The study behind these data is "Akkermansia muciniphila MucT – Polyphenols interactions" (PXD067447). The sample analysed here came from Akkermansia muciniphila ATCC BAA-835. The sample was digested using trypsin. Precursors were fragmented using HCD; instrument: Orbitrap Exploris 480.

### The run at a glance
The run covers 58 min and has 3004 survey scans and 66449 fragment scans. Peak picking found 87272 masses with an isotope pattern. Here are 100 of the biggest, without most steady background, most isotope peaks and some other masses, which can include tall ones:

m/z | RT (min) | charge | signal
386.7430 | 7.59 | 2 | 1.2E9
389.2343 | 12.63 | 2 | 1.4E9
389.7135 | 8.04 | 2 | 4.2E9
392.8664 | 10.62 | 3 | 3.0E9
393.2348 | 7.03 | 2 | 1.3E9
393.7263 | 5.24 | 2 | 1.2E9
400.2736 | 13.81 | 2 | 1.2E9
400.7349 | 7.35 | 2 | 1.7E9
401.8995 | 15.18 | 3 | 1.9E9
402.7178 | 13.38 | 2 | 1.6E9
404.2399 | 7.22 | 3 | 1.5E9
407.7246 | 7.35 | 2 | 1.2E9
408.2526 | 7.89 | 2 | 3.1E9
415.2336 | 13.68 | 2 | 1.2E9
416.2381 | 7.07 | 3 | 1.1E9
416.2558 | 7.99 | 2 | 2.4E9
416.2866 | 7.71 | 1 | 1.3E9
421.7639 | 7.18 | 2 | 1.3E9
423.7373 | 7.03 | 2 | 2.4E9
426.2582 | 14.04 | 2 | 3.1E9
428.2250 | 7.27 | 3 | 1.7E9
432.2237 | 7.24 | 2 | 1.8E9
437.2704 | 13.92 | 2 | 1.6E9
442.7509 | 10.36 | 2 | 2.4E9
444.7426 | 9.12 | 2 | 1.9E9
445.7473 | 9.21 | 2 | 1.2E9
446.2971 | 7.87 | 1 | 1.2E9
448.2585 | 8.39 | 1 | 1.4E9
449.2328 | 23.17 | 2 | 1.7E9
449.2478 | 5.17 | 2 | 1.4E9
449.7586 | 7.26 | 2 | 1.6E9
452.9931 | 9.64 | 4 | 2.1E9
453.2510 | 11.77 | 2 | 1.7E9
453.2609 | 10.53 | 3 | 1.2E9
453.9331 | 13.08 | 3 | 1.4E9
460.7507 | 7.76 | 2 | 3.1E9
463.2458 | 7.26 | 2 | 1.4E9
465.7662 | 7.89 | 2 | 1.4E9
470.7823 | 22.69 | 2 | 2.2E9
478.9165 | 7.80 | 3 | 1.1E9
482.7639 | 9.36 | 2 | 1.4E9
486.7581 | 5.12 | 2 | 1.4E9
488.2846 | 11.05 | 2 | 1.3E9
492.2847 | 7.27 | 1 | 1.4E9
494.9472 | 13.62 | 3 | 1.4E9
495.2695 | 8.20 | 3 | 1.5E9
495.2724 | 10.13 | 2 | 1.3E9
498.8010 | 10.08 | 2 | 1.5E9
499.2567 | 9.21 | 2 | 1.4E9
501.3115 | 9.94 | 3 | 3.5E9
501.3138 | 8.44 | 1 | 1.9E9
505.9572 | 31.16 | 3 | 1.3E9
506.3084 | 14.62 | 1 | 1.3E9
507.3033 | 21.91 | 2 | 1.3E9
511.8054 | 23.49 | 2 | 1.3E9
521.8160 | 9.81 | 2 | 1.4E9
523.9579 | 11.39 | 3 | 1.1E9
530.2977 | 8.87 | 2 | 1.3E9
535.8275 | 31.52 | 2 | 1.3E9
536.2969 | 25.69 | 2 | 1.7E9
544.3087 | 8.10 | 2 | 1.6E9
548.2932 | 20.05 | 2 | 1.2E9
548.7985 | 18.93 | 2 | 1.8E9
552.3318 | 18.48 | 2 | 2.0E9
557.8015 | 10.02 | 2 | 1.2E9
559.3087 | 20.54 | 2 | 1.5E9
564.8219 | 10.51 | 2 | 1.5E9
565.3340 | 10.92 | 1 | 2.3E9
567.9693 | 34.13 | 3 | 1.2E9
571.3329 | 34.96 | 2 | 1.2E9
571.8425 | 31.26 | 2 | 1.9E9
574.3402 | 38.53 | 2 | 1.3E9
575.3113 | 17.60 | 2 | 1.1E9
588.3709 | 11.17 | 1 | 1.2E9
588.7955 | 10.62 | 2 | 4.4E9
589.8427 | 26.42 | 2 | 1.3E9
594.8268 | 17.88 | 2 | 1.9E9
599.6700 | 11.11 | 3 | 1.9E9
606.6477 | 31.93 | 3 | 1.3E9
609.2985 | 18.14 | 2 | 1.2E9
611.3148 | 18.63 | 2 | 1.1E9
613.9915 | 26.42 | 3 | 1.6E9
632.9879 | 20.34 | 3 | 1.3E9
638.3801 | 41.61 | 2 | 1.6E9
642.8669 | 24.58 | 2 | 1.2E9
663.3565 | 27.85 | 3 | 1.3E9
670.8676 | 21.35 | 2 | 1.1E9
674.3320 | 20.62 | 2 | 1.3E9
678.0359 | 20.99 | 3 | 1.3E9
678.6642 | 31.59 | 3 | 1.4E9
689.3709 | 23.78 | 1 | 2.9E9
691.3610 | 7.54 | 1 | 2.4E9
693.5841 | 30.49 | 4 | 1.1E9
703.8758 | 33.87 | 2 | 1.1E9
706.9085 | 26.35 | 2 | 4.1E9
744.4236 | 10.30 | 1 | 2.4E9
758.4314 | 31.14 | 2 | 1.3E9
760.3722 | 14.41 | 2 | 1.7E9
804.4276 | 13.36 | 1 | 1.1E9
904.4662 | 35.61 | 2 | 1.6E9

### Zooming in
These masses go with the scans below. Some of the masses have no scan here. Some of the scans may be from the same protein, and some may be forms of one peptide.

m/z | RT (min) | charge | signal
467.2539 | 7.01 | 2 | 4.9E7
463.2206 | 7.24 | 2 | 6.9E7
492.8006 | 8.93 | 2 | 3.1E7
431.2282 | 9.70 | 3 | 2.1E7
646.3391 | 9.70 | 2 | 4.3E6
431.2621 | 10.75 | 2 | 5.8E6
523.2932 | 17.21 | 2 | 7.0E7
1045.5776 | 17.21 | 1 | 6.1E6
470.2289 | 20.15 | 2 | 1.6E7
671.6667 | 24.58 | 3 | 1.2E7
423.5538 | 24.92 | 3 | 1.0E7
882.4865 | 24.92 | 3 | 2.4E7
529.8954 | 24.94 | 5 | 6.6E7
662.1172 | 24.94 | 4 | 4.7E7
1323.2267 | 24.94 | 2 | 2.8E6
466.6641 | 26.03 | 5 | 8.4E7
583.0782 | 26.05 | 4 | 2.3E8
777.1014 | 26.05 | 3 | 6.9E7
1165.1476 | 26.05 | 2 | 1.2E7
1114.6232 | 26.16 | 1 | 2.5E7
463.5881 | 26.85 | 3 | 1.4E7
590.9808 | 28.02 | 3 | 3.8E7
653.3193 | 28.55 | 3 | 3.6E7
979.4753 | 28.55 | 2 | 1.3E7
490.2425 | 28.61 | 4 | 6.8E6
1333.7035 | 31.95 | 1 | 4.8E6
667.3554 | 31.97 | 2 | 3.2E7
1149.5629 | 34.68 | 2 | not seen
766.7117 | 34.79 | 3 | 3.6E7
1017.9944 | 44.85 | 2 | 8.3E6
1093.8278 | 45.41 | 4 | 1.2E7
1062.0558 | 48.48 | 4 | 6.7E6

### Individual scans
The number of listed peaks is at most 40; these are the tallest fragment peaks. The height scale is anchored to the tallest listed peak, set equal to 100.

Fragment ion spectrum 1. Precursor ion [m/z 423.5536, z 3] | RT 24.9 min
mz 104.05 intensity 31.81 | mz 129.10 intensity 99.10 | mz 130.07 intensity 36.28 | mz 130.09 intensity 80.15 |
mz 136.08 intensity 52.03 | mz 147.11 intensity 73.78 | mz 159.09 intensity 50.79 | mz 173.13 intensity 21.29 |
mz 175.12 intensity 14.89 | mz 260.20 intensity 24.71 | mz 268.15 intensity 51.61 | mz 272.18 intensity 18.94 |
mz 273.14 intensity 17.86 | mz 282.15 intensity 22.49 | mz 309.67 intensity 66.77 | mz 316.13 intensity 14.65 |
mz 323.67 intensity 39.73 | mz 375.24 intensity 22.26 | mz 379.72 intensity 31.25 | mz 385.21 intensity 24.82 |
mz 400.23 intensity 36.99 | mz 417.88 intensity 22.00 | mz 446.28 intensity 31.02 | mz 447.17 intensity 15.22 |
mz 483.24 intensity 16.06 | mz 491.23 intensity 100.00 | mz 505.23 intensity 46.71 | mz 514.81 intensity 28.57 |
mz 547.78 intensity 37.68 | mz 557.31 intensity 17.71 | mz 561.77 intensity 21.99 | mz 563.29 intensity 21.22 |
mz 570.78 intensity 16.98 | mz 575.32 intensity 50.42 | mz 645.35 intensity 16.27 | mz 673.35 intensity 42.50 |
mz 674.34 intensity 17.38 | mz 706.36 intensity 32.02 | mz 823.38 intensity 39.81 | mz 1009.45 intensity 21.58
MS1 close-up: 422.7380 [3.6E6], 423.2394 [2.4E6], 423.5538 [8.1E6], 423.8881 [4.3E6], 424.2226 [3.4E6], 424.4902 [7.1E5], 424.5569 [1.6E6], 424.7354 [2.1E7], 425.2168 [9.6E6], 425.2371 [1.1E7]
Peptide matches: {"DRKYMEWLK": 0.99}
Fragment ions: 104.05 M immonium, 129.10 y1-H2O, 130.09 y1-NH3, 136.08 Y immonium, 147.11 y1, 159.09 W immonium, 260.20 y2, 273.14 b4-H2O++, 282.15 b4++, 316.13 EW internal, 385.21 y8+++, 400.23 b3, 417.88 p-NH3+++, 446.28 y3, 447.17 MEW internal, 505.23 b7++, 557.31 y4-H2O, 561.77 b8++, 563.29 b4, 575.32 y4, 706.36 y5, 823.38 b6, 1009.45 b7

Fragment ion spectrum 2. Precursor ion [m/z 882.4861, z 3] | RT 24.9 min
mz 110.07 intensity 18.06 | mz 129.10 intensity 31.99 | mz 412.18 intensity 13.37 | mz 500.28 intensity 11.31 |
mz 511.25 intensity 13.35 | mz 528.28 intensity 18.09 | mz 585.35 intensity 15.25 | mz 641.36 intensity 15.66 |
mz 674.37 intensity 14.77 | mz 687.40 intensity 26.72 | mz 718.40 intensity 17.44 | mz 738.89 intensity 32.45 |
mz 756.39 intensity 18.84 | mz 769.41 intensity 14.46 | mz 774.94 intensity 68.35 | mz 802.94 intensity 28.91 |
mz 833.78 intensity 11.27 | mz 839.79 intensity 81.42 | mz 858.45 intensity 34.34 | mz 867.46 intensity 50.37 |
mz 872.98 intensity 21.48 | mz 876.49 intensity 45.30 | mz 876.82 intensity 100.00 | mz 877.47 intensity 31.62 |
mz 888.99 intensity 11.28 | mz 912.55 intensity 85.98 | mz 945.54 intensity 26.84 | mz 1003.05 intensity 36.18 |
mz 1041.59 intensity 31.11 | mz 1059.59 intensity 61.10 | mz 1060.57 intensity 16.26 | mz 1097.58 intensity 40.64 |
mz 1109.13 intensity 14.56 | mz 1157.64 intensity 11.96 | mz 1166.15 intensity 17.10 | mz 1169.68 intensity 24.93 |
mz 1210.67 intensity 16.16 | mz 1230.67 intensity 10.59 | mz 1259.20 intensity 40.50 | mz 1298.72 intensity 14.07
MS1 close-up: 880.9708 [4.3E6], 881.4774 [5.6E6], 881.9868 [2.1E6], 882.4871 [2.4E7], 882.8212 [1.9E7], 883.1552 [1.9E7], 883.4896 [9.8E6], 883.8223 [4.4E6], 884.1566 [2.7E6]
Peptide matches: {"KGENVIDILDLHEKEPKPVRGMK": 0.99}
Fragment ions: 110.07 H immonium, 129.10 y1-H2O, 412.18 b4-NH3, 500.28 a5, 511.25 b5-NH3, 528.28 b5, 585.35 y10++, 641.36 b6, 674.37 b12++, 687.40 y6, 718.40 y12++, 738.89 b13++, 756.39 b7, 774.94 y13++, 802.94 b14++, 839.79 y22+++, 858.45 b15-H2O++, 867.46 b15++, 876.49 p-H2O+++, 876.82 p-H2O+++ M+1, 888.99 y15++, 912.55 y8, 945.54 y16++, 1003.05 y17++, 1041.59 y9, 1059.59 y18++, 1097.58 b10, 1109.13 y19++, 1157.64 y20-NH3++, 1166.15 y20++, 1169.68 y10, 1210.67 b11, 1230.67 y21++, 1298.72 y11

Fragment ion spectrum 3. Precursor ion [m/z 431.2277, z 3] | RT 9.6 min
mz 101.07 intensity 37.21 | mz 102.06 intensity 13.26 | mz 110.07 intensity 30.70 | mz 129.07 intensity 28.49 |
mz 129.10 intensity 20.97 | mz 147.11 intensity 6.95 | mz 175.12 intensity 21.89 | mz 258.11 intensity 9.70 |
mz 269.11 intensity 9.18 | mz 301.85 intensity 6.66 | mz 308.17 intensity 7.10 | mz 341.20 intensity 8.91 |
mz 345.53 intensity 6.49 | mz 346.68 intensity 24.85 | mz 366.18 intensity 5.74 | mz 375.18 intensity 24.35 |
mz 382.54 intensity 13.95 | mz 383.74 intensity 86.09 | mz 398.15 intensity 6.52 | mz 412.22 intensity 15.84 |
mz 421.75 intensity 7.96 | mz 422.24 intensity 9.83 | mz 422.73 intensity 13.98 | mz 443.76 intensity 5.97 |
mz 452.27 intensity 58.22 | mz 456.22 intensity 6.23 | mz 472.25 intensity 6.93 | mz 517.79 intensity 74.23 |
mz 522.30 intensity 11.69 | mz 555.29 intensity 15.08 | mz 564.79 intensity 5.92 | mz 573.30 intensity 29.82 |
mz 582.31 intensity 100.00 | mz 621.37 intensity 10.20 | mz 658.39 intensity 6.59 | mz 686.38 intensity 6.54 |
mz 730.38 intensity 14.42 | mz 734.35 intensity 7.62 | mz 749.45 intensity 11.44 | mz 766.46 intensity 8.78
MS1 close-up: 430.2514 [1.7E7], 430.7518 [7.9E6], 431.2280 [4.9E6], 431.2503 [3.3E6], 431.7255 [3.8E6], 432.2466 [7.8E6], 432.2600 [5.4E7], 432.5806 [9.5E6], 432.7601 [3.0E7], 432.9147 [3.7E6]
Peptide matches: {"GAEMHPQRIPR": 0.99}
Fragment ions: 101.07 a2, 102.06 E immonium, 110.07 H immonium, 129.07 b2, 175.12 y1, 258.11 b3, 269.11 MH internal, 345.53 y8+++, 383.74 y6++, 398.15 EMH internal, 412.22 y10+++, 443.76 y7-NH3++, 452.27 y7++, 517.79 y8++, 573.30 y9-H2O++, 582.31 y9++, 766.46 y6

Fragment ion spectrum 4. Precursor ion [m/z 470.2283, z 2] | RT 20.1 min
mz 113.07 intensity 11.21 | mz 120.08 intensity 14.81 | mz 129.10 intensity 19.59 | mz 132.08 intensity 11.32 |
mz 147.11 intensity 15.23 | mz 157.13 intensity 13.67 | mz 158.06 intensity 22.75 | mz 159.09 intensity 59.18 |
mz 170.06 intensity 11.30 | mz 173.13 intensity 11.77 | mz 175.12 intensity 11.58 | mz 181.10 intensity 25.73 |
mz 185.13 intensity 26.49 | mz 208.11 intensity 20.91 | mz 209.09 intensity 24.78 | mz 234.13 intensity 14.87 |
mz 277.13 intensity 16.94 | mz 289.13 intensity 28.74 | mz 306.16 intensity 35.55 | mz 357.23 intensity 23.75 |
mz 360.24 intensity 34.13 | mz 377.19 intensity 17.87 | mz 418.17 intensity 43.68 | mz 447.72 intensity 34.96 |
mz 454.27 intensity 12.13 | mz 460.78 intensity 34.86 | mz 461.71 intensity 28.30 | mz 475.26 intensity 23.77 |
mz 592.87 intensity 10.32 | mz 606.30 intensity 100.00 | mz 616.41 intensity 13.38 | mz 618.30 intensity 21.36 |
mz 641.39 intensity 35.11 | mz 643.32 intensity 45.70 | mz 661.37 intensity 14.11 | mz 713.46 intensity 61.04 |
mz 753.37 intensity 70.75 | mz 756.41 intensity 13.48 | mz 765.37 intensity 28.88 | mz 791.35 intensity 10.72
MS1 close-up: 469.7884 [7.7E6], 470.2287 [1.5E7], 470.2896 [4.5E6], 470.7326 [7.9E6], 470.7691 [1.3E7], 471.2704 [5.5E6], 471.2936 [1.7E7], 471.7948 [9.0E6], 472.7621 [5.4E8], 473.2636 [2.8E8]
Peptide matches: {"WFMDKGR": 0.99}
Fragment ions: 120.08 F immonium, 159.09 W immonium, 175.12 y1, 306.16 a2, 360.24 y3, 377.19 y6++, 461.71 p-NH3++, 475.26 y4, 606.30 y5, 753.37 y6

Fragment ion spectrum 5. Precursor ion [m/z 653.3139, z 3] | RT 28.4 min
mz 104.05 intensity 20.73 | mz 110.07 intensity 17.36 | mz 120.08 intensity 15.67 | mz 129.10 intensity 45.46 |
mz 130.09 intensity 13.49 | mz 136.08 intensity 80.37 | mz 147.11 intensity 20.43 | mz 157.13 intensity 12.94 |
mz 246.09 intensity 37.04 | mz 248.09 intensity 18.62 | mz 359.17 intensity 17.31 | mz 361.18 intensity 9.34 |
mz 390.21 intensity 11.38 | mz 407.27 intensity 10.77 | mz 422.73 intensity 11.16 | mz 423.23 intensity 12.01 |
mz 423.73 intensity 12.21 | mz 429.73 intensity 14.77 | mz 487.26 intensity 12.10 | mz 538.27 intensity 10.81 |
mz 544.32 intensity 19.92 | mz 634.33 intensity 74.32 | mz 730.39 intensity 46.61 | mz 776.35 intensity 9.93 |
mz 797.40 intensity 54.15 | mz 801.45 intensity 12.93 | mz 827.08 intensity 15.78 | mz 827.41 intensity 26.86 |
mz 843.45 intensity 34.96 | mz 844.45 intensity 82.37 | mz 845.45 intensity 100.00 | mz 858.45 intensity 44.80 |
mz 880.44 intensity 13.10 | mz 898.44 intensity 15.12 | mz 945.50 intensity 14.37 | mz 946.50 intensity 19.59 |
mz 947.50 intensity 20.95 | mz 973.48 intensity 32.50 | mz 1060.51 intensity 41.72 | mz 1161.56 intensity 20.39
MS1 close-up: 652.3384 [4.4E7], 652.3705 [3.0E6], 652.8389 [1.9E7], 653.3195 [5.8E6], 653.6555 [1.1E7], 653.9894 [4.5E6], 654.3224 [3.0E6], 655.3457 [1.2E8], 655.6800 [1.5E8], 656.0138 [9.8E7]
Peptide matches: {"KGFGPFYTSDGAGEHFLK": 0.90}
Fragment ions: 110.07 H immonium, 120.08 F immonium, 129.10 y1-H2O, 130.09 y1-NH3, 136.08 Y immonium, 147.11 y1, 390.21 b4, 407.27 y3, 429.73 y8++, 544.32 y4, 634.33 b6, 730.39 y6, 776.35 b15++, 797.40 b7, 858.45 y8, 880.44 b8-H2O, 898.44 b8, 973.48 y9, 1060.51 y10, 1161.56 y11

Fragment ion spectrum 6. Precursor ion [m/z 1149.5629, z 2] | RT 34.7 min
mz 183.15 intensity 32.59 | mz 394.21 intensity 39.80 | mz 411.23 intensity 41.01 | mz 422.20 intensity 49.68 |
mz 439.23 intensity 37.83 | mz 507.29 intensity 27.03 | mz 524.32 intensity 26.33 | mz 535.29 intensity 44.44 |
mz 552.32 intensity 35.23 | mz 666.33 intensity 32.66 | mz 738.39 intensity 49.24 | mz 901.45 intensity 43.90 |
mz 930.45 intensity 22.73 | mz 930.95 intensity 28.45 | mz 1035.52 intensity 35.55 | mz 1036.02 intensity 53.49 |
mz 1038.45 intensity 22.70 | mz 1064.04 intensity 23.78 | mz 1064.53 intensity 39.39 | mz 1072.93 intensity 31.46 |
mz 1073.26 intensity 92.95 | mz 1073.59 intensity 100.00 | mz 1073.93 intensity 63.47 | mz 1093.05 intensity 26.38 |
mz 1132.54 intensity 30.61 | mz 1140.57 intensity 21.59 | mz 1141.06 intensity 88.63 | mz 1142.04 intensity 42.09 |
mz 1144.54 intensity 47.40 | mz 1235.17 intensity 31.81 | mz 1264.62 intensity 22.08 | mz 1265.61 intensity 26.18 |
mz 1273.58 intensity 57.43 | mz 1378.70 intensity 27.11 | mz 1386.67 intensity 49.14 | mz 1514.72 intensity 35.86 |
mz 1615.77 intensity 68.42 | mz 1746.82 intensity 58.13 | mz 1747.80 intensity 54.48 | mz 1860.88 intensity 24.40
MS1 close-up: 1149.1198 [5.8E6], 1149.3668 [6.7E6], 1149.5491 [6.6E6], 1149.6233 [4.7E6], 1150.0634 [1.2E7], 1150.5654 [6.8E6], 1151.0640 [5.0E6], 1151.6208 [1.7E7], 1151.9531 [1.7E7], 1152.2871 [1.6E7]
Peptide matches: {"NGGPILMTQLENEYGSYQRK": 0.99}
Fragment ions: 411.23 a5, 422.20 b5-NH3, 439.23 b5, 524.32 a6, 535.29 b6-NH3, 552.32 b6, 666.33 b7-NH3, 738.39 y6, 901.45 y7, 930.45 y15++, 930.95 y15++ M+1, 1035.52 y17++, 1036.02 y17++ M+1, 1064.04 y18++, 1141.06 p-NH3++, 1144.54 y9, 1273.58 y10, 1386.67 y11, 1514.72 y12, 1615.77 y13, 1746.82 y14

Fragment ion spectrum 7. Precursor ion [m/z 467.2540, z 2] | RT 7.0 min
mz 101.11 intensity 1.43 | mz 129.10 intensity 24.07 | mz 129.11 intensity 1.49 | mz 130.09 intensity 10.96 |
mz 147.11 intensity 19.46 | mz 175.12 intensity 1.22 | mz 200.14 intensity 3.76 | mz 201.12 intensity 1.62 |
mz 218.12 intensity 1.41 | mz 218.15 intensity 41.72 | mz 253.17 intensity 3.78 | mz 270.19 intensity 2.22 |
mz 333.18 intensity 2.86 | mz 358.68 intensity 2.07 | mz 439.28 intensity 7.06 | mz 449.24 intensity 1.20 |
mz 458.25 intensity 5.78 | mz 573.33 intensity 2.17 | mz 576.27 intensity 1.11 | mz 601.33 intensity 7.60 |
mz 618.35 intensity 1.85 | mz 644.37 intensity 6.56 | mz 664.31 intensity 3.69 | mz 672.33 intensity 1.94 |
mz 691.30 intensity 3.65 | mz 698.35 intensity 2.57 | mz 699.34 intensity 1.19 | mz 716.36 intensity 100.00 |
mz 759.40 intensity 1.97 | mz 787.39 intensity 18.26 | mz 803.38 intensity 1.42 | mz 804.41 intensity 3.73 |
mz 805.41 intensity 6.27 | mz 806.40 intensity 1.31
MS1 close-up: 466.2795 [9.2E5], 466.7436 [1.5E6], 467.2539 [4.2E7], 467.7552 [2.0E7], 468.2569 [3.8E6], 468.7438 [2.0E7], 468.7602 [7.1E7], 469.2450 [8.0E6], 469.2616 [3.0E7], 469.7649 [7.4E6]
Peptide matches: {"LRTTEDAK": 0.99}
Fragment ions: 101.11 K immonium, 129.10 y1-H2O, 129.11 R immonium, 130.09 y1-NH3, 147.11 y1, 200.14 y2-H2O, 201.12 y2-NH3, 218.15 y2, 253.17 b2-NH3, 270.19 b2, 333.18 y3, 358.68 b6++, 458.25 p-H2O++, 573.33 a5, 601.33 b5, 664.31 y6, 698.35 b6-H2O, 716.36 b6, 759.40 a7, 787.39 b7, 803.38 y7-NH3

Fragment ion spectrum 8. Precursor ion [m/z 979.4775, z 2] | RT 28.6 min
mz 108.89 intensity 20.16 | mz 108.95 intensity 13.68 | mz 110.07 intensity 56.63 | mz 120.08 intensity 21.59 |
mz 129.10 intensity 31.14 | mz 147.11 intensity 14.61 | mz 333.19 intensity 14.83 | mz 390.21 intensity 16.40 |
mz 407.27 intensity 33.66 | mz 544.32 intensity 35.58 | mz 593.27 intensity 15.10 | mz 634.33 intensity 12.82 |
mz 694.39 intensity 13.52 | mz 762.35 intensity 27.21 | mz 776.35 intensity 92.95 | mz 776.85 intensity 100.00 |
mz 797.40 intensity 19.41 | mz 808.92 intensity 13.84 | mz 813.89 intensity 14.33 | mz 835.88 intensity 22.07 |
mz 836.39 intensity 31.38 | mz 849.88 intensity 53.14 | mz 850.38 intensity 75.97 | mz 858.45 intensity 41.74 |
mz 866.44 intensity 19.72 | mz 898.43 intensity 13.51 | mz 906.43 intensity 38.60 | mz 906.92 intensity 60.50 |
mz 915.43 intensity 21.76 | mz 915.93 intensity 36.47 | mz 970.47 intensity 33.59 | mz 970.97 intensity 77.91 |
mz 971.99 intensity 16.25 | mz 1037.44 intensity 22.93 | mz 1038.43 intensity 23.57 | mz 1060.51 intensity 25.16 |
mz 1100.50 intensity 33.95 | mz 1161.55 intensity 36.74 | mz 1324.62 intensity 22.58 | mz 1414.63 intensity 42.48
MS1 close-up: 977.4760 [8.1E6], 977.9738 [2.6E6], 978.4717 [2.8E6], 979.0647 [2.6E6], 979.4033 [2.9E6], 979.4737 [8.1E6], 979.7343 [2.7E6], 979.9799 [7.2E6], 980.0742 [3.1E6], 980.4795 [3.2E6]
Same neutral mass as scan 5, in a different charge state and at about the same time. The peaks in common include that scan's b7, b15++, y1, y3, y4, y8, y10 and y11.
Peptide matches: {"KGFGPFYTSDGAGEHFLK": 0.99}
Fragment ions: 110.07 H immonium, 120.08 F immonium, 129.10 y1-H2O, 147.11 y1, 333.19 b3, 390.21 b4, 407.27 y3, 544.32 y4, 634.33 b6, 776.35 b15++, 776.85 b15++ M+1, 797.40 b7, 849.88 b16++, 850.38 b16++ M+1, 858.45 y8, 906.43 b17++, 906.92 y17-NH3++, 915.43 y17++, 915.93 y17++ M+1, 970.47 p-H2O++, 1060.51 y10, 1100.50 b10, 1161.55 y11, 1324.62 y12, 1414.63 b14

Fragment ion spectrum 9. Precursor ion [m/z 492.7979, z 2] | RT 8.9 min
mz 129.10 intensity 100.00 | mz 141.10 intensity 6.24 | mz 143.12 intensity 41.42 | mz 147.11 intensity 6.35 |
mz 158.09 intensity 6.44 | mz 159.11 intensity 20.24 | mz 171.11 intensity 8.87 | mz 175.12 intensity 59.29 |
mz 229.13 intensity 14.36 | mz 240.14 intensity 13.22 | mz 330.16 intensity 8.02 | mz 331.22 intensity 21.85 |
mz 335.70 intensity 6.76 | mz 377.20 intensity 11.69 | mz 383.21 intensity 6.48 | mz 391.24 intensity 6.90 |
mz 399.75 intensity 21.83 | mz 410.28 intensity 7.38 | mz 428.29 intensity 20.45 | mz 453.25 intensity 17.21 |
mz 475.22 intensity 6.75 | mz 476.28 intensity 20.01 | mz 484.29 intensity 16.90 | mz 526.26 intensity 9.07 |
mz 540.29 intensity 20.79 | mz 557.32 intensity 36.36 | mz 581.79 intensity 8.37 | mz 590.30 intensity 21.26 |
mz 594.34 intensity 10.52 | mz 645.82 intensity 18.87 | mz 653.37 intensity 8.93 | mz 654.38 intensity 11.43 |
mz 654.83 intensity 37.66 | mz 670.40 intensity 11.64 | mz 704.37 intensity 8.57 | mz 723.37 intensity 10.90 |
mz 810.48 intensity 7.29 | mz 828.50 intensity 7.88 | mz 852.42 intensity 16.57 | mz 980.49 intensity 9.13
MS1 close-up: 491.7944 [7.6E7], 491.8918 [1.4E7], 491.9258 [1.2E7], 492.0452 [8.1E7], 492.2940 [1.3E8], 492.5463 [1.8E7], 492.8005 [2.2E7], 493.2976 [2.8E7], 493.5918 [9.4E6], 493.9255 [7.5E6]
Peptide matches: {"SVKLPERR": 0.90}
Fragment ions: 158.09 y1-NH3, 159.11 a2, 175.12 y1, 331.22 y2, 335.70 y5++, 383.21 PER internal, 391.24 y6-NH3++, 399.75 y6++, 410.28 b4-H2O, 428.29 b4, 484.29 p-NH3++, 540.29 y4-NH3, 557.32 y4, 653.37 y5-NH3, 654.38 b6, 670.40 y5, 810.48 b7

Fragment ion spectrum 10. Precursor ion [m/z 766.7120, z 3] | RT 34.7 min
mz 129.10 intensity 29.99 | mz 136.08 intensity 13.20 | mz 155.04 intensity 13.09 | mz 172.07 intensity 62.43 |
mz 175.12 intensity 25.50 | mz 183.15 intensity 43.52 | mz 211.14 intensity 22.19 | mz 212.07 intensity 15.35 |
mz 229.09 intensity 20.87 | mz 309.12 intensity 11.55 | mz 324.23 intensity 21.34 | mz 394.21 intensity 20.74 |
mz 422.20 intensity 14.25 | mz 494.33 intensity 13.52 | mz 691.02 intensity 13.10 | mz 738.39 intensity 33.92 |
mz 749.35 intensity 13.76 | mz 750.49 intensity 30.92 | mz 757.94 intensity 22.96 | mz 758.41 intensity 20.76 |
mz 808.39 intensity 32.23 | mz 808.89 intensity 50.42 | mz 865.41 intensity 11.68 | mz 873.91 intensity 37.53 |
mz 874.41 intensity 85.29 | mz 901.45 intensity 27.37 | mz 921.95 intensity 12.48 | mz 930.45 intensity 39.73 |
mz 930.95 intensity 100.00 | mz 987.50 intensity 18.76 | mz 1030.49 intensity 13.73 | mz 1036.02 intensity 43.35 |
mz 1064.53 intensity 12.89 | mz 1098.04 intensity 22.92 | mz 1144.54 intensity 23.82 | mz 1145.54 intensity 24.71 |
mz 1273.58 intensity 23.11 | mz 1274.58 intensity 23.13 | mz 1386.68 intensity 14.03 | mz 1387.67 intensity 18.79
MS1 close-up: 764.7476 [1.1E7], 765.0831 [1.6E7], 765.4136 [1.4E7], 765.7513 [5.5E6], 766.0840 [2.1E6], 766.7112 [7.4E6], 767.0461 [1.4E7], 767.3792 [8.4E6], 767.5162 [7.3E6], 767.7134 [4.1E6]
Same neutral mass as scan 6, in a different charge state and at about the same time. The peaks in common include scan 6's y6, y7, y9, y10, y11 and y15++.
Peptide matches: {"NGGPILMTQLENEYGSYQRK": 0.99}
Fragment ions: 129.10 y1-H2O, 136.08 Y immonium, 155.04 b2-NH3, 172.07 b2, 212.07 b3-NH3, 229.09 b3, 309.12 b4-NH3, 324.23 PIL internal, 422.20 b5-NH3, 738.39 y6, 749.35 y12-NH3++, 808.39 y13++, 808.89 y13++ M+1, 873.91 y14++, 901.45 y7, 930.45 y15++, 1030.49 y8, 1144.54 y9, 1145.54 y9 M+1, 1273.58 y10, 1274.58 y10 M+1, 1386.68 y11, 1387.67 y11 M+1

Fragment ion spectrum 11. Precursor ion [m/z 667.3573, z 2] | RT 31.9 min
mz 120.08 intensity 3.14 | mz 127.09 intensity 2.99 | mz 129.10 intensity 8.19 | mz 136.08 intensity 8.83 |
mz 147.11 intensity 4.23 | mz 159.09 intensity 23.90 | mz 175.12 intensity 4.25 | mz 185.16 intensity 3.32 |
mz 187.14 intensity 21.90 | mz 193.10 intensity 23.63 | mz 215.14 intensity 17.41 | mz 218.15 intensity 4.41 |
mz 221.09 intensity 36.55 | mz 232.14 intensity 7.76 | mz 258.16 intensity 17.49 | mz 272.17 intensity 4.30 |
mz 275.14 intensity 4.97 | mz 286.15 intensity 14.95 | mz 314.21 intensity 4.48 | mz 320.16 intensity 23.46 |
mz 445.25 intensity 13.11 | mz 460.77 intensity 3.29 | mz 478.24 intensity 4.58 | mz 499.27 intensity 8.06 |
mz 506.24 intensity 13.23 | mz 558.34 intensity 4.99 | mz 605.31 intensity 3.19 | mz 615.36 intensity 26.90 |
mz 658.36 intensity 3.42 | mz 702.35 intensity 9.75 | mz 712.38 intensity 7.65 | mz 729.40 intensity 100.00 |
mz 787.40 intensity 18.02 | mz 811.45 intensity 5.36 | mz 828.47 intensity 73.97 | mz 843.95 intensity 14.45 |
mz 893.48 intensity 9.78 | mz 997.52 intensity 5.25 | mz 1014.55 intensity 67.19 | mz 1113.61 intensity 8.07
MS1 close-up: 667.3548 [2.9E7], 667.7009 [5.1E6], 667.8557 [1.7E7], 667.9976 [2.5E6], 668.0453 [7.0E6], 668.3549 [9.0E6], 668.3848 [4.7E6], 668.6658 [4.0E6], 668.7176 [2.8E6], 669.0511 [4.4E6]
Peptide matches: {"GYVWVNGINVGR": 0.99}
Fragment ions: 136.08 Y immonium, 159.09 W immonium, 175.12 y1, 193.10 a2, 221.09 b2, 232.14 y2, 258.16 VW-CO internal, 286.15 VW internal, 320.16 b3, 445.25 y4, 478.24 a4, 499.27 y9-NH3++, 506.24 b4, 558.34 y5, 605.31 b5, 615.36 y6, 712.38 y7-NH3, 729.40 y7, 811.45 y8-NH3, 828.47 y8, 997.52 y9-NH3, 1014.55 y9, 1113.61 y10

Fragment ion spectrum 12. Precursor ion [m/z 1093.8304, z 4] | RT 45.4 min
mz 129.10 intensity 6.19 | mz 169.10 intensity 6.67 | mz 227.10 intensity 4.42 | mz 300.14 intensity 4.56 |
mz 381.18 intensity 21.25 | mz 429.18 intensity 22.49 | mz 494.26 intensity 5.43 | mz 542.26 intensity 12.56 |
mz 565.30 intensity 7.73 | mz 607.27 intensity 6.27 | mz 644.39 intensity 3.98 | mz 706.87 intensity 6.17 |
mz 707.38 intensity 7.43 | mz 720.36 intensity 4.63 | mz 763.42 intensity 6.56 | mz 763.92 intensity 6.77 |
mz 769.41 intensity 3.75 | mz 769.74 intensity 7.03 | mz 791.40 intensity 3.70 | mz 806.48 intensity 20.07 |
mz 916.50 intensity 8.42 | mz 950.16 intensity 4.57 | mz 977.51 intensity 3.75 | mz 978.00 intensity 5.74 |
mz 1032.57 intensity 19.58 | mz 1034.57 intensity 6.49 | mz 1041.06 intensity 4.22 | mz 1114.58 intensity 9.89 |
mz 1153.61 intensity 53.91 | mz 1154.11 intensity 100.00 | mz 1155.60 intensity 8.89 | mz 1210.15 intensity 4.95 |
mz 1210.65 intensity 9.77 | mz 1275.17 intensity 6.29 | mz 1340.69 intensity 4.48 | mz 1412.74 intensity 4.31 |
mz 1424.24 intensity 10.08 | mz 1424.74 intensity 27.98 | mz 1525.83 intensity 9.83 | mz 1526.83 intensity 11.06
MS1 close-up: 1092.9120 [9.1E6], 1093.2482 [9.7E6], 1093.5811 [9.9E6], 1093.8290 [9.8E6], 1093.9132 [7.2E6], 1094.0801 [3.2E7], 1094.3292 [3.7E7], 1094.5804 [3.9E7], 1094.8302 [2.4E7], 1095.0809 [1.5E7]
Peptide matches: {"KLPPEAAVPEPPADIPAMEIPEFTPAVHAGLWENLPKPFR": 0.60}
Fragment ions: 300.14 PAM internal, 381.18 PPAD internal, 429.18 PAME internal, 494.26 PPADI internal, 542.26 PAMEI internal, 565.30 PPEAAV internal, 607.27 PEPPAD internal, 644.39 y5, 706.87 b14++, 707.38 b14++ M+1, 763.42 b15++, 763.92 b15++ M+1, 769.41 y20+++, 769.74 y20+++ M+1, 806.48 b8, 916.50 y16++, 977.51 b19++, 978.00 b19++ M+1, 1032.57 b10, 1153.61 y20++, 1154.11 y20++ M+1, 1210.15 y21++, 1210.65 y21++ M+1, 1412.74 b14, 1424.24 y25++, 1424.74 y25++ M+1, 1525.83 b15, 1526.83 b15 M+1

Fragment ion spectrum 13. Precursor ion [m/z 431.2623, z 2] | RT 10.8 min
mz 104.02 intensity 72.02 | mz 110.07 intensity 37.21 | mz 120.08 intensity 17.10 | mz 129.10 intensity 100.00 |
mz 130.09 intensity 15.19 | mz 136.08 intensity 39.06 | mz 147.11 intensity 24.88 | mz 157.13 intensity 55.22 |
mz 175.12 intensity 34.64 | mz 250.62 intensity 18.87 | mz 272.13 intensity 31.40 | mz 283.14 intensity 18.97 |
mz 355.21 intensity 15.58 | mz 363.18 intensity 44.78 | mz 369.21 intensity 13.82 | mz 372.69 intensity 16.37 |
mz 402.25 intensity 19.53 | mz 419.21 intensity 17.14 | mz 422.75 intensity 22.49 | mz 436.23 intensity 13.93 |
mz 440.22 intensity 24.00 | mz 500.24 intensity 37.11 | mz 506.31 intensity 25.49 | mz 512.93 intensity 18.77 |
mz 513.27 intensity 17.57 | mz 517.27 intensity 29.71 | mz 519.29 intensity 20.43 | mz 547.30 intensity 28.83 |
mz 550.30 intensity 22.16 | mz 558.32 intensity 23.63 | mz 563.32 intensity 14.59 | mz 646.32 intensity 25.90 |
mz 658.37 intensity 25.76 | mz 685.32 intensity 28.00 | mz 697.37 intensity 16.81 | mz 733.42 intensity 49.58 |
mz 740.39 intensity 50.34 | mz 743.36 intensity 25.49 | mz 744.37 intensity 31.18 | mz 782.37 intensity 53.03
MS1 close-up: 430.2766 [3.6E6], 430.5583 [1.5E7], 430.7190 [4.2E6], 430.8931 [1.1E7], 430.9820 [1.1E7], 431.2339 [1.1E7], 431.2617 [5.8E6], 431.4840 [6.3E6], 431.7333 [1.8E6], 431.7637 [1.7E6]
Peptide matches: {"KGIYGPVK": 0.99}
Fragment ions: 129.10 y1-H2O, 130.09 y1-NH3, 136.08 Y immonium, 147.11 y1, 422.75 p-NH3++, 519.29 b5, 563.32 y5, 733.42 y7
Another precursor seems to contribute: RDFKPEDVQR/3 at m/z 430.56, with 175.12 y1, 272.13 b2, 402.25 y3, 419.21 b3, 517.27 y4, 547.30 b4, 646.32 y5

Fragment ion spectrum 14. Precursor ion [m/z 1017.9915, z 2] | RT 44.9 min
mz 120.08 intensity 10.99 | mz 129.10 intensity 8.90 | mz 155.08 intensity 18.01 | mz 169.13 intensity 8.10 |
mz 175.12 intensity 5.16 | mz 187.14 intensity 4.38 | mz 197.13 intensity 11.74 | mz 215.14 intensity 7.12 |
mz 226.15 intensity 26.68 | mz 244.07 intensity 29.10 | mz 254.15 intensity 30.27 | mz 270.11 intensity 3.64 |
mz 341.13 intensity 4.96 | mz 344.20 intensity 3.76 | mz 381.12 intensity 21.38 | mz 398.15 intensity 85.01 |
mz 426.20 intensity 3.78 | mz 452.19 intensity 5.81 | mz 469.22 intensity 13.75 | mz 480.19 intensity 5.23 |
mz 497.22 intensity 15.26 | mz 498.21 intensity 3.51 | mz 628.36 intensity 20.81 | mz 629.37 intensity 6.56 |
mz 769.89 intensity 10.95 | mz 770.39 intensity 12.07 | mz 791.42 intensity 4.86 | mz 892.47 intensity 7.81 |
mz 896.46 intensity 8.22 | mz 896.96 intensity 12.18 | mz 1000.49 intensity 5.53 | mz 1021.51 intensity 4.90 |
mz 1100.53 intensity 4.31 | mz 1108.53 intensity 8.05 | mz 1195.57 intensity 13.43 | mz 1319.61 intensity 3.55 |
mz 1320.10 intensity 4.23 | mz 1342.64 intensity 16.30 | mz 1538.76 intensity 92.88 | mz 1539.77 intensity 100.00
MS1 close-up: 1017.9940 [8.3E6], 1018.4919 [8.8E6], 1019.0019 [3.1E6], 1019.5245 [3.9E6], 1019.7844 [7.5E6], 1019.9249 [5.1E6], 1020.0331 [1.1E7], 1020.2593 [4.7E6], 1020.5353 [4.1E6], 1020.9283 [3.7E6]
Peptide matches: {"[+26.0157]-CNPGVPVFSSETYPGWLR": 0.85}
Fragment ions: 120.08 F immonium, 155.08 PG internal, 169.13 VP-CO internal, 175.12 y1, 197.13 VP internal, 244.07 b2, 254.15 PGV internal, 341.13 b3, 381.12 b4-NH3, 398.15 b4, 469.22 a5, 480.19 b5-NH3, 497.22 b5, 628.36 y5, 769.89 y13++, 770.39 y13++ M+1, 791.42 y6, 892.47 y7, 896.46 y16++, 896.96 y16++ M+1, 1021.51 y8, 1108.53 y9, 1195.57 y10, 1342.64 y11, 1538.76 y13, 1539.77 y13 M+1

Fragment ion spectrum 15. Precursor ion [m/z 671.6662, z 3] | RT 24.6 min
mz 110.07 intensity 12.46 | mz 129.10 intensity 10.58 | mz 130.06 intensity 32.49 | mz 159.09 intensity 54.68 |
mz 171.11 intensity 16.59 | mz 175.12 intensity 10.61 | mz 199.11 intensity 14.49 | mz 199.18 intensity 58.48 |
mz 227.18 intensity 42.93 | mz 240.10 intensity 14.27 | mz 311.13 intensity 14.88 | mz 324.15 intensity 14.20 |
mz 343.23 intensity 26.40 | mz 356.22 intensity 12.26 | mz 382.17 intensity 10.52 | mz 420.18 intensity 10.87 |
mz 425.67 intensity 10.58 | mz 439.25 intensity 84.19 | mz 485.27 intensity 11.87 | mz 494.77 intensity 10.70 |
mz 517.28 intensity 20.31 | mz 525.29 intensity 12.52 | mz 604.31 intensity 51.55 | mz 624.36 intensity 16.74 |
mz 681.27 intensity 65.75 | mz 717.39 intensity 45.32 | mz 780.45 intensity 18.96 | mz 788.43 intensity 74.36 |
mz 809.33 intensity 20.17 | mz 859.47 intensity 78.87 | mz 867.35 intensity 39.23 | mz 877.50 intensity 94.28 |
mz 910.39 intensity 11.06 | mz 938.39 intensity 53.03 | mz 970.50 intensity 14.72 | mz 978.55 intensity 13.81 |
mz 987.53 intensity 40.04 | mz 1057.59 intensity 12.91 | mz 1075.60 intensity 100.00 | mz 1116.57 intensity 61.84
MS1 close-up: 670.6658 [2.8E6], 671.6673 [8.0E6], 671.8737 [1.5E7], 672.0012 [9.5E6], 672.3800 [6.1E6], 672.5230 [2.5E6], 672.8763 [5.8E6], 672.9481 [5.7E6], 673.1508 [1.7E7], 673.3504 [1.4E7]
Peptide matches: {"HWGEGNWAPTPGVVNHVR": 0.99}
Fragment ions: 110.07 H immonium, 159.09 W immonium, 171.11 PT-CO internal, 175.12 y1, 199.11 PT internal, 324.15 b2, 425.67 b7-NH3++, 439.25 y8++, 525.29 y4, 624.36 y5, 681.27 b6, 780.45 y7, 867.35 b7, 877.50 y8, 910.39 a8, 938.39 b8, 978.55 y9, 1057.59 y10-H2O, 1075.60 y10

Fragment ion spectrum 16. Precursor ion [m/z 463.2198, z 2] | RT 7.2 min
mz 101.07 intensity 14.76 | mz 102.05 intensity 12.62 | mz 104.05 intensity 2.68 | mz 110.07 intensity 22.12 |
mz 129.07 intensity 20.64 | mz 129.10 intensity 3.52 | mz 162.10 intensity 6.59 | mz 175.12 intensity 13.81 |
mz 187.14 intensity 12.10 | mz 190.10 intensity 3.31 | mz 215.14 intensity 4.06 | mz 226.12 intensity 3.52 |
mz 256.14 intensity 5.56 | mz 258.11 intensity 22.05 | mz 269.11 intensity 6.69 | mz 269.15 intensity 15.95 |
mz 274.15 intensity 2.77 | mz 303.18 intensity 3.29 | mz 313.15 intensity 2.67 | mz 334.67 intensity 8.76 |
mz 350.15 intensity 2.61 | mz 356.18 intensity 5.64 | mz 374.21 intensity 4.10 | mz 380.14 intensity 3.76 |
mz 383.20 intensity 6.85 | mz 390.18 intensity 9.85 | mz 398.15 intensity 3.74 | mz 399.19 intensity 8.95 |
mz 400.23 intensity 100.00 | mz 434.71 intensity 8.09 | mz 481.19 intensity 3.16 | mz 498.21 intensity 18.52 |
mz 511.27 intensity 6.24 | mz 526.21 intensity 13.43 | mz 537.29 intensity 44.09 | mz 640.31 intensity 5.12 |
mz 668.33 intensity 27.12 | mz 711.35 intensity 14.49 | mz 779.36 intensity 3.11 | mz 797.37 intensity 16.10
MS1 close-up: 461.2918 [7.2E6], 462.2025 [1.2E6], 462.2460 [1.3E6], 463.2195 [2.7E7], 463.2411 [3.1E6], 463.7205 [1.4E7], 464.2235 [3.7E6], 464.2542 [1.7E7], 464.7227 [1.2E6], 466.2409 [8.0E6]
Against scan 3, this peptide measures about 366.24 Da lighter. Recurring here: that scan's b2, b3 and y1. Moved by the same mass, divided by the ion's charge: scan 3's y6 to 400.23 (y3 here), y7++ to 269.15 (y4++ here), y8++ to 334.67 (y5++ here), y9++ to 399.19 (y6++ here).
Peptide matches: {"GAEMHPQR": 0.99}
Fragment ions: 101.07 a2, 102.05 E immonium, 104.05 M immonium, 110.07 H immonium, 129.07 b2, 175.12 y1, 226.12 PQ internal, 258.11 b3, 269.11 MH internal, 269.15 y4++, 303.18 y2, 334.67 y5++, 380.14 EMH-H2O internal, 383.20 y3-NH3, 390.18 y6-H2O++, 398.15 EMH internal, 399.19 y6++, 400.23 y3, 434.71 y7++, 498.21 a5, 526.21 b5, 537.29 y4, 668.33 y5, 779.36 y6-H2O, 797.37 y6
Another precursor seems to contribute: TLAEHGAAR/2 at m/z 463.25, with 215.14 b2, 374.21 y4, 511.27 y5, 640.31 y6, 711.35 y7

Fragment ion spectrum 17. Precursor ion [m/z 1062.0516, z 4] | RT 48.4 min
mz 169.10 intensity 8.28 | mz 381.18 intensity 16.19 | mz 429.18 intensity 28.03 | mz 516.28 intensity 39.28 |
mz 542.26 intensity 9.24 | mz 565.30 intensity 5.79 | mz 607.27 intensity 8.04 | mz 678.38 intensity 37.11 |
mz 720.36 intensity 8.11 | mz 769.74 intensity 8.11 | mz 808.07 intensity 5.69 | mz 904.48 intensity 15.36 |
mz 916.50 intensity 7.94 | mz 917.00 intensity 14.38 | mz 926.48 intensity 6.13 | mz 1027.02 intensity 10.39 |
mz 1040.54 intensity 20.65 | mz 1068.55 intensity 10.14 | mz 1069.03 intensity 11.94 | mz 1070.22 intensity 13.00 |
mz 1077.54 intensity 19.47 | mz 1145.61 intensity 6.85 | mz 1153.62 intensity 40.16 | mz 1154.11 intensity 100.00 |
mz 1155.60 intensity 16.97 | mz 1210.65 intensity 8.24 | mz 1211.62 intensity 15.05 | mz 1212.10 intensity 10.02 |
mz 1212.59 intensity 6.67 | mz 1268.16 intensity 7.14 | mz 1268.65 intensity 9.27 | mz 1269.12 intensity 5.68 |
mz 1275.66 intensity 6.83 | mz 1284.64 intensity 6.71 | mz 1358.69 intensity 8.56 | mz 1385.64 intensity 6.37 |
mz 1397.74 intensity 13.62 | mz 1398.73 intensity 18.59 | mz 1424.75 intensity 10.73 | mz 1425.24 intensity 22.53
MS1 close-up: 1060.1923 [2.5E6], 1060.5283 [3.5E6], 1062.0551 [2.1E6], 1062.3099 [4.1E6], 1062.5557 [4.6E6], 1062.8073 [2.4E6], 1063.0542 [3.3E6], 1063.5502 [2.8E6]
Peptide matches: {"LPPEAAVPEPPADIPAMEIPEFTPAVHAGLWEN[+0.9840]LPKPFR": 0.45}
Fragment ions: 565.30 PPEAAV internal, 678.38 b7, 769.74 y20+++, 904.48 b9, 917.00 y16++, 1145.61 y20-NH3++, 1154.11 y20++, 1210.65 y21++, 1284.64 b13, 1397.74 b14, 1424.75 y25++, 1425.24 y25++ M+1

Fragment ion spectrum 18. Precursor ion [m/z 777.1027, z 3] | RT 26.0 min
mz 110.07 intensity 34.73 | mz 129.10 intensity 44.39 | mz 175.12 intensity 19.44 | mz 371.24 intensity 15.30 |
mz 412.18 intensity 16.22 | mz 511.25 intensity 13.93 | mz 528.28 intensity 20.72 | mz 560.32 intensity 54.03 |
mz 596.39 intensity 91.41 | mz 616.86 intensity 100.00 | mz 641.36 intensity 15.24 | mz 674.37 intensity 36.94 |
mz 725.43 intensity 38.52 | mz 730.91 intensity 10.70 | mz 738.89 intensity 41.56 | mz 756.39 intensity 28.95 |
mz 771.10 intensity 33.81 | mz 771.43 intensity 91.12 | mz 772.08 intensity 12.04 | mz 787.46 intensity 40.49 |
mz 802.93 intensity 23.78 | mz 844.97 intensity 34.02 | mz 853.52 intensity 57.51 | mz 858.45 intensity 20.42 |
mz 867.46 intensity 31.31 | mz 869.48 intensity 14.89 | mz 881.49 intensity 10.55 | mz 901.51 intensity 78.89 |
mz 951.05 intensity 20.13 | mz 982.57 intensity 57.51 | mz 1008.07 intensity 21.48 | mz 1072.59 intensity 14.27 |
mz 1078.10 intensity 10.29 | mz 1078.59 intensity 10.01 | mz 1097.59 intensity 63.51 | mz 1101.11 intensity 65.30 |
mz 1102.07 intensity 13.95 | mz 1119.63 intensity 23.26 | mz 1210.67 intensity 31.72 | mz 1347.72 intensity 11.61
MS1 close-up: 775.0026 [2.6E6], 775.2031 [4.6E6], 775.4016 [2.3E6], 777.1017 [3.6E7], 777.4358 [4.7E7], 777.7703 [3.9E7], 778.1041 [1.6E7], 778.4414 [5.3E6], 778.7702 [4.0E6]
Relative to scan 2, this peptide measures about 316.15 Da lighter. Recurring here: that scan's b6, b7, b10, b11, b12++, b13++, b14++ and b15++. Shifted by that mass, divided by the ion's charge: scan 2's y6 to 371.24 (y3 here), y8 to 596.39 (y5 here), y9 to 725.43 (y6 here), y10 to 853.52 (y7 here), y12++ to 560.32 (y9++ here).
Peptide matches: {"KGENVIDILDLHEKEPKPVR": 0.99}
Fragment ions: 110.07 H immonium, 175.12 y1, 371.24 y3, 412.18 b4-NH3, 511.25 b5-NH3, 528.28 b5, 560.32 y9++, 596.39 y5, 616.86 y10++, 641.36 b6, 674.37 b12++, 725.43 y6, 730.91 y12++, 738.89 b13++, 756.39 b7, 771.10 p-H2O+++, 771.43 p-NH3+++, 787.46 y13++, 802.93 b14++, 844.97 y14++, 853.52 y7, 858.45 b15-H2O++, 867.46 b15++, 869.48 b8, 901.51 y15++, 951.05 y16++, 982.57 b9, 1008.07 y17++, 1072.59 y18++, 1097.59 b10, 1101.11 y19++, 1119.63 y9, 1210.67 b11, 1347.72 b12

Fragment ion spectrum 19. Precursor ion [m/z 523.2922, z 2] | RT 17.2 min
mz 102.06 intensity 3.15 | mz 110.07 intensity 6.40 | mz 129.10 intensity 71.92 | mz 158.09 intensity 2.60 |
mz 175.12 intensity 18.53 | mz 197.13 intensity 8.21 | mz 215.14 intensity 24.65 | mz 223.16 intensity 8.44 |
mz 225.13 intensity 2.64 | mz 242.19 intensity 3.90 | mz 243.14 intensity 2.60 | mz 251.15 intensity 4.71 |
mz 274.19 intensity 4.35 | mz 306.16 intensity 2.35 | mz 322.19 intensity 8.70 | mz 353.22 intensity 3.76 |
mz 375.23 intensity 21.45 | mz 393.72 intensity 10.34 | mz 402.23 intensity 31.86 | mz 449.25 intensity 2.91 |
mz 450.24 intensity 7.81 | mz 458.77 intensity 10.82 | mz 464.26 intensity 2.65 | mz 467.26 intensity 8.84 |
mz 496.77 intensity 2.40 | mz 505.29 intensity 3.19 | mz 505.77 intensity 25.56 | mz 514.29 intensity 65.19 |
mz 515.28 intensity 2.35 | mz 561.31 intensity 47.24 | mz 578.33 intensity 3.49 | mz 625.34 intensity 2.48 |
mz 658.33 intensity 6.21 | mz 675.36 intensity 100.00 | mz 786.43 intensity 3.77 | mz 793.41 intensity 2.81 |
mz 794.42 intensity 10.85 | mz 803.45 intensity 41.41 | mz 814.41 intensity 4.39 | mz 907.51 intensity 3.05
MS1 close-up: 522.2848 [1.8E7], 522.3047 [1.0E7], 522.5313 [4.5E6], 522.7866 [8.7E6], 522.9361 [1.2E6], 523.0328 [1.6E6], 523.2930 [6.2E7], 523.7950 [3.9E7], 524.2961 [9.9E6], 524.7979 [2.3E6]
Peptide matches: {"ELKNWTVR": 0.99}
Fragment ions: 102.06 a1, 158.09 y1-NH3, 175.12 y1, 215.14 a2, 225.13 b2-H2O, 242.19 LK internal, 243.14 b4++, 274.19 y2, 353.22 b3-H2O, 375.23 y3, 393.72 y6-NH3++, 402.23 y6++, 458.77 y7++, 467.26 b4-H2O, 514.29 p-H2O++, 561.31 y4, 658.33 y5-NH3, 675.36 y5, 786.43 y6-NH3, 803.45 y6

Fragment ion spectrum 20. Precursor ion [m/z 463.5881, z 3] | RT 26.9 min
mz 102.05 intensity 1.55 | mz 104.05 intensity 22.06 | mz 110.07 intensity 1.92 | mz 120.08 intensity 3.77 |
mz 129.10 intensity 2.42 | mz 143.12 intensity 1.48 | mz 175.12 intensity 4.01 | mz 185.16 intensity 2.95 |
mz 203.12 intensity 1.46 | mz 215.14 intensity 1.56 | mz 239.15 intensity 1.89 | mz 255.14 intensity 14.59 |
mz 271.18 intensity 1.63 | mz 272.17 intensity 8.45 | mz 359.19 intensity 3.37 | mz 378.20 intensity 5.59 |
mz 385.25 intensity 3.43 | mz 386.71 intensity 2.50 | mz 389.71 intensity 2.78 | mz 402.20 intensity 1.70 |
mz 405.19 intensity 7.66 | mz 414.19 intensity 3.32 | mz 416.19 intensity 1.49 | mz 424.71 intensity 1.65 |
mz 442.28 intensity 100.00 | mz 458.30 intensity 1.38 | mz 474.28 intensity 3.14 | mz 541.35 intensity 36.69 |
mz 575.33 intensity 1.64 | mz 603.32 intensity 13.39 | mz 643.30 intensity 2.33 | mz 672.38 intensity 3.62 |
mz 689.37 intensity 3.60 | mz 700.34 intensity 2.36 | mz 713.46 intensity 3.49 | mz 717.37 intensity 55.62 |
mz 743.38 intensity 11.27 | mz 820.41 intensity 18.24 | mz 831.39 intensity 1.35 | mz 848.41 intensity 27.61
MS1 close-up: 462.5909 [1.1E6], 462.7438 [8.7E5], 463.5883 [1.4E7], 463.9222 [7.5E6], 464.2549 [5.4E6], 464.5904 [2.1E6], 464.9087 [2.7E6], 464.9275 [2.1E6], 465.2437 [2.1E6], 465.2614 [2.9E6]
Peptide matches: not identified

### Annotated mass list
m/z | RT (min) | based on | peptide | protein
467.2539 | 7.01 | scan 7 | LRTTEDAK | Beta-galactosidase (B2UQ71)
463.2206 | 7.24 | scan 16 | GAEMHPQR | Beta-galactosidase (B2UQ71)
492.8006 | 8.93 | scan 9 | SVKLPERR | Beta-galactosidase (B2UQ71)
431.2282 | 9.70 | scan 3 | GAEMHPQRIPR | Beta-galactosidase (B2UQ71)
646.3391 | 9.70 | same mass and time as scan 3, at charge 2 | GAEMHPQRIPR | Beta-galactosidase (B2UQ71)
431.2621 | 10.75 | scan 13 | KGIYGPVK | Beta-galactosidase (B2UQ71)
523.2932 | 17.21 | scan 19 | ELKNWTVR | Beta-galactosidase (B2UQ71)
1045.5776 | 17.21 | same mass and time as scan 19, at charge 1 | ELKNWTVR | Beta-galactosidase (B2UQ71)
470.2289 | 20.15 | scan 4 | WFMDKGR | Beta-galactosidase (B2UQ71)
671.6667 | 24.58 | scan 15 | HWGEGNWAPTPGVVNHVR | Beta-galactosidase (B2UQ71)
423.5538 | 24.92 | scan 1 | DRKYMEWLK | Beta-galactosidase (B2UQ71)
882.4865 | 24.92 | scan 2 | KGENVIDILDLHEKEPKPVRGMK | Beta-galactosidase (B2UQ71)
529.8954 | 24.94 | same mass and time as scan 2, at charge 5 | KGENVIDILDLHEKEPKPVRGMK | Beta-galactosidase (B2UQ71)
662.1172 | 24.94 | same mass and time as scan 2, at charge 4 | KGENVIDILDLHEKEPKPVRGMK | Beta-galactosidase (B2UQ71)
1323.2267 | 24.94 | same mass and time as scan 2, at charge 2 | KGENVIDILDLHEKEPKPVRGMK | Beta-galactosidase (B2UQ71)
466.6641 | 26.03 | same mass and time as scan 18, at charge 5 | KGENVIDILDLHEKEPKPVR | Beta-galactosidase (B2UQ71)
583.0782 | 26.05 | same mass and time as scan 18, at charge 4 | KGENVIDILDLHEKEPKPVR | Beta-galactosidase (B2UQ71)
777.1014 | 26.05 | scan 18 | KGENVIDILDLHEKEPKPVR | Beta-galactosidase (B2UQ71)
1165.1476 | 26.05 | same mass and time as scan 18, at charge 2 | KGENVIDILDLHEKEPKPVR | Beta-galactosidase (B2UQ71)
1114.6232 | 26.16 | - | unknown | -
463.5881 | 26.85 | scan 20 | unknown | -
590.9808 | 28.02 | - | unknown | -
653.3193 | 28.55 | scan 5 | KGFGPFYTSDGAGEHFLK | Beta-galactosidase (B2UQ71)
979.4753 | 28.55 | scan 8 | KGFGPFYTSDGAGEHFLK | Beta-galactosidase (B2UQ71)
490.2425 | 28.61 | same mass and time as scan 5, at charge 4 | KGFGPFYTSDGAGEHFLK | Beta-galactosidase (B2UQ71)
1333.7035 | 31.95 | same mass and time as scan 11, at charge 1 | GYVWVNGINVGR | Beta-galactosidase (B2UQ71)
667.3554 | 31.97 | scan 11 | GYVWVNGINVGR | Beta-galactosidase (B2UQ71)
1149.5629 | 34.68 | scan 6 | NGGPILMTQLENEYGSYQRK | Beta-galactosidase (B2UQ71)
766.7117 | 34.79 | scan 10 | NGGPILMTQLENEYGSYQRK | Beta-galactosidase (B2UQ71)
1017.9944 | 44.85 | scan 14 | [+26.0157]-CNPGVPVFSSETYPGWLR | Beta-galactosidase (B2UQ71)
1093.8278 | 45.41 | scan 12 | KLPPEAAVPEPPADIPAMEIPEFTPAVHAGLWENLPKPFR (uncertain) | Beta-galactosidase (B2UQ71), if the peptide is right
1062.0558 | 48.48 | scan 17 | LPPEAAVPEPPADIPAMEIPEFTPAVHAGLWEN[+0.9840]LPKPFR (only a guess) | Beta-galactosidase (B2UQ71), if the peptide is right

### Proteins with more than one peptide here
- Scans 1, 2, 3, 4, 5, 6, 7, 8, 9, 10, 11, 13, 14, 15, 16, 18 and 19: 15 peptides of Beta-galactosidase (Amuc_0771, B2UQ71). These scans cover residues 66-76, 162-169, 192-220, 226-243, 269-311, 472-479, 505-512, 517-524, 573-584 and 603-625 of its 643 residues. Scans 12 and 17 may belong here too.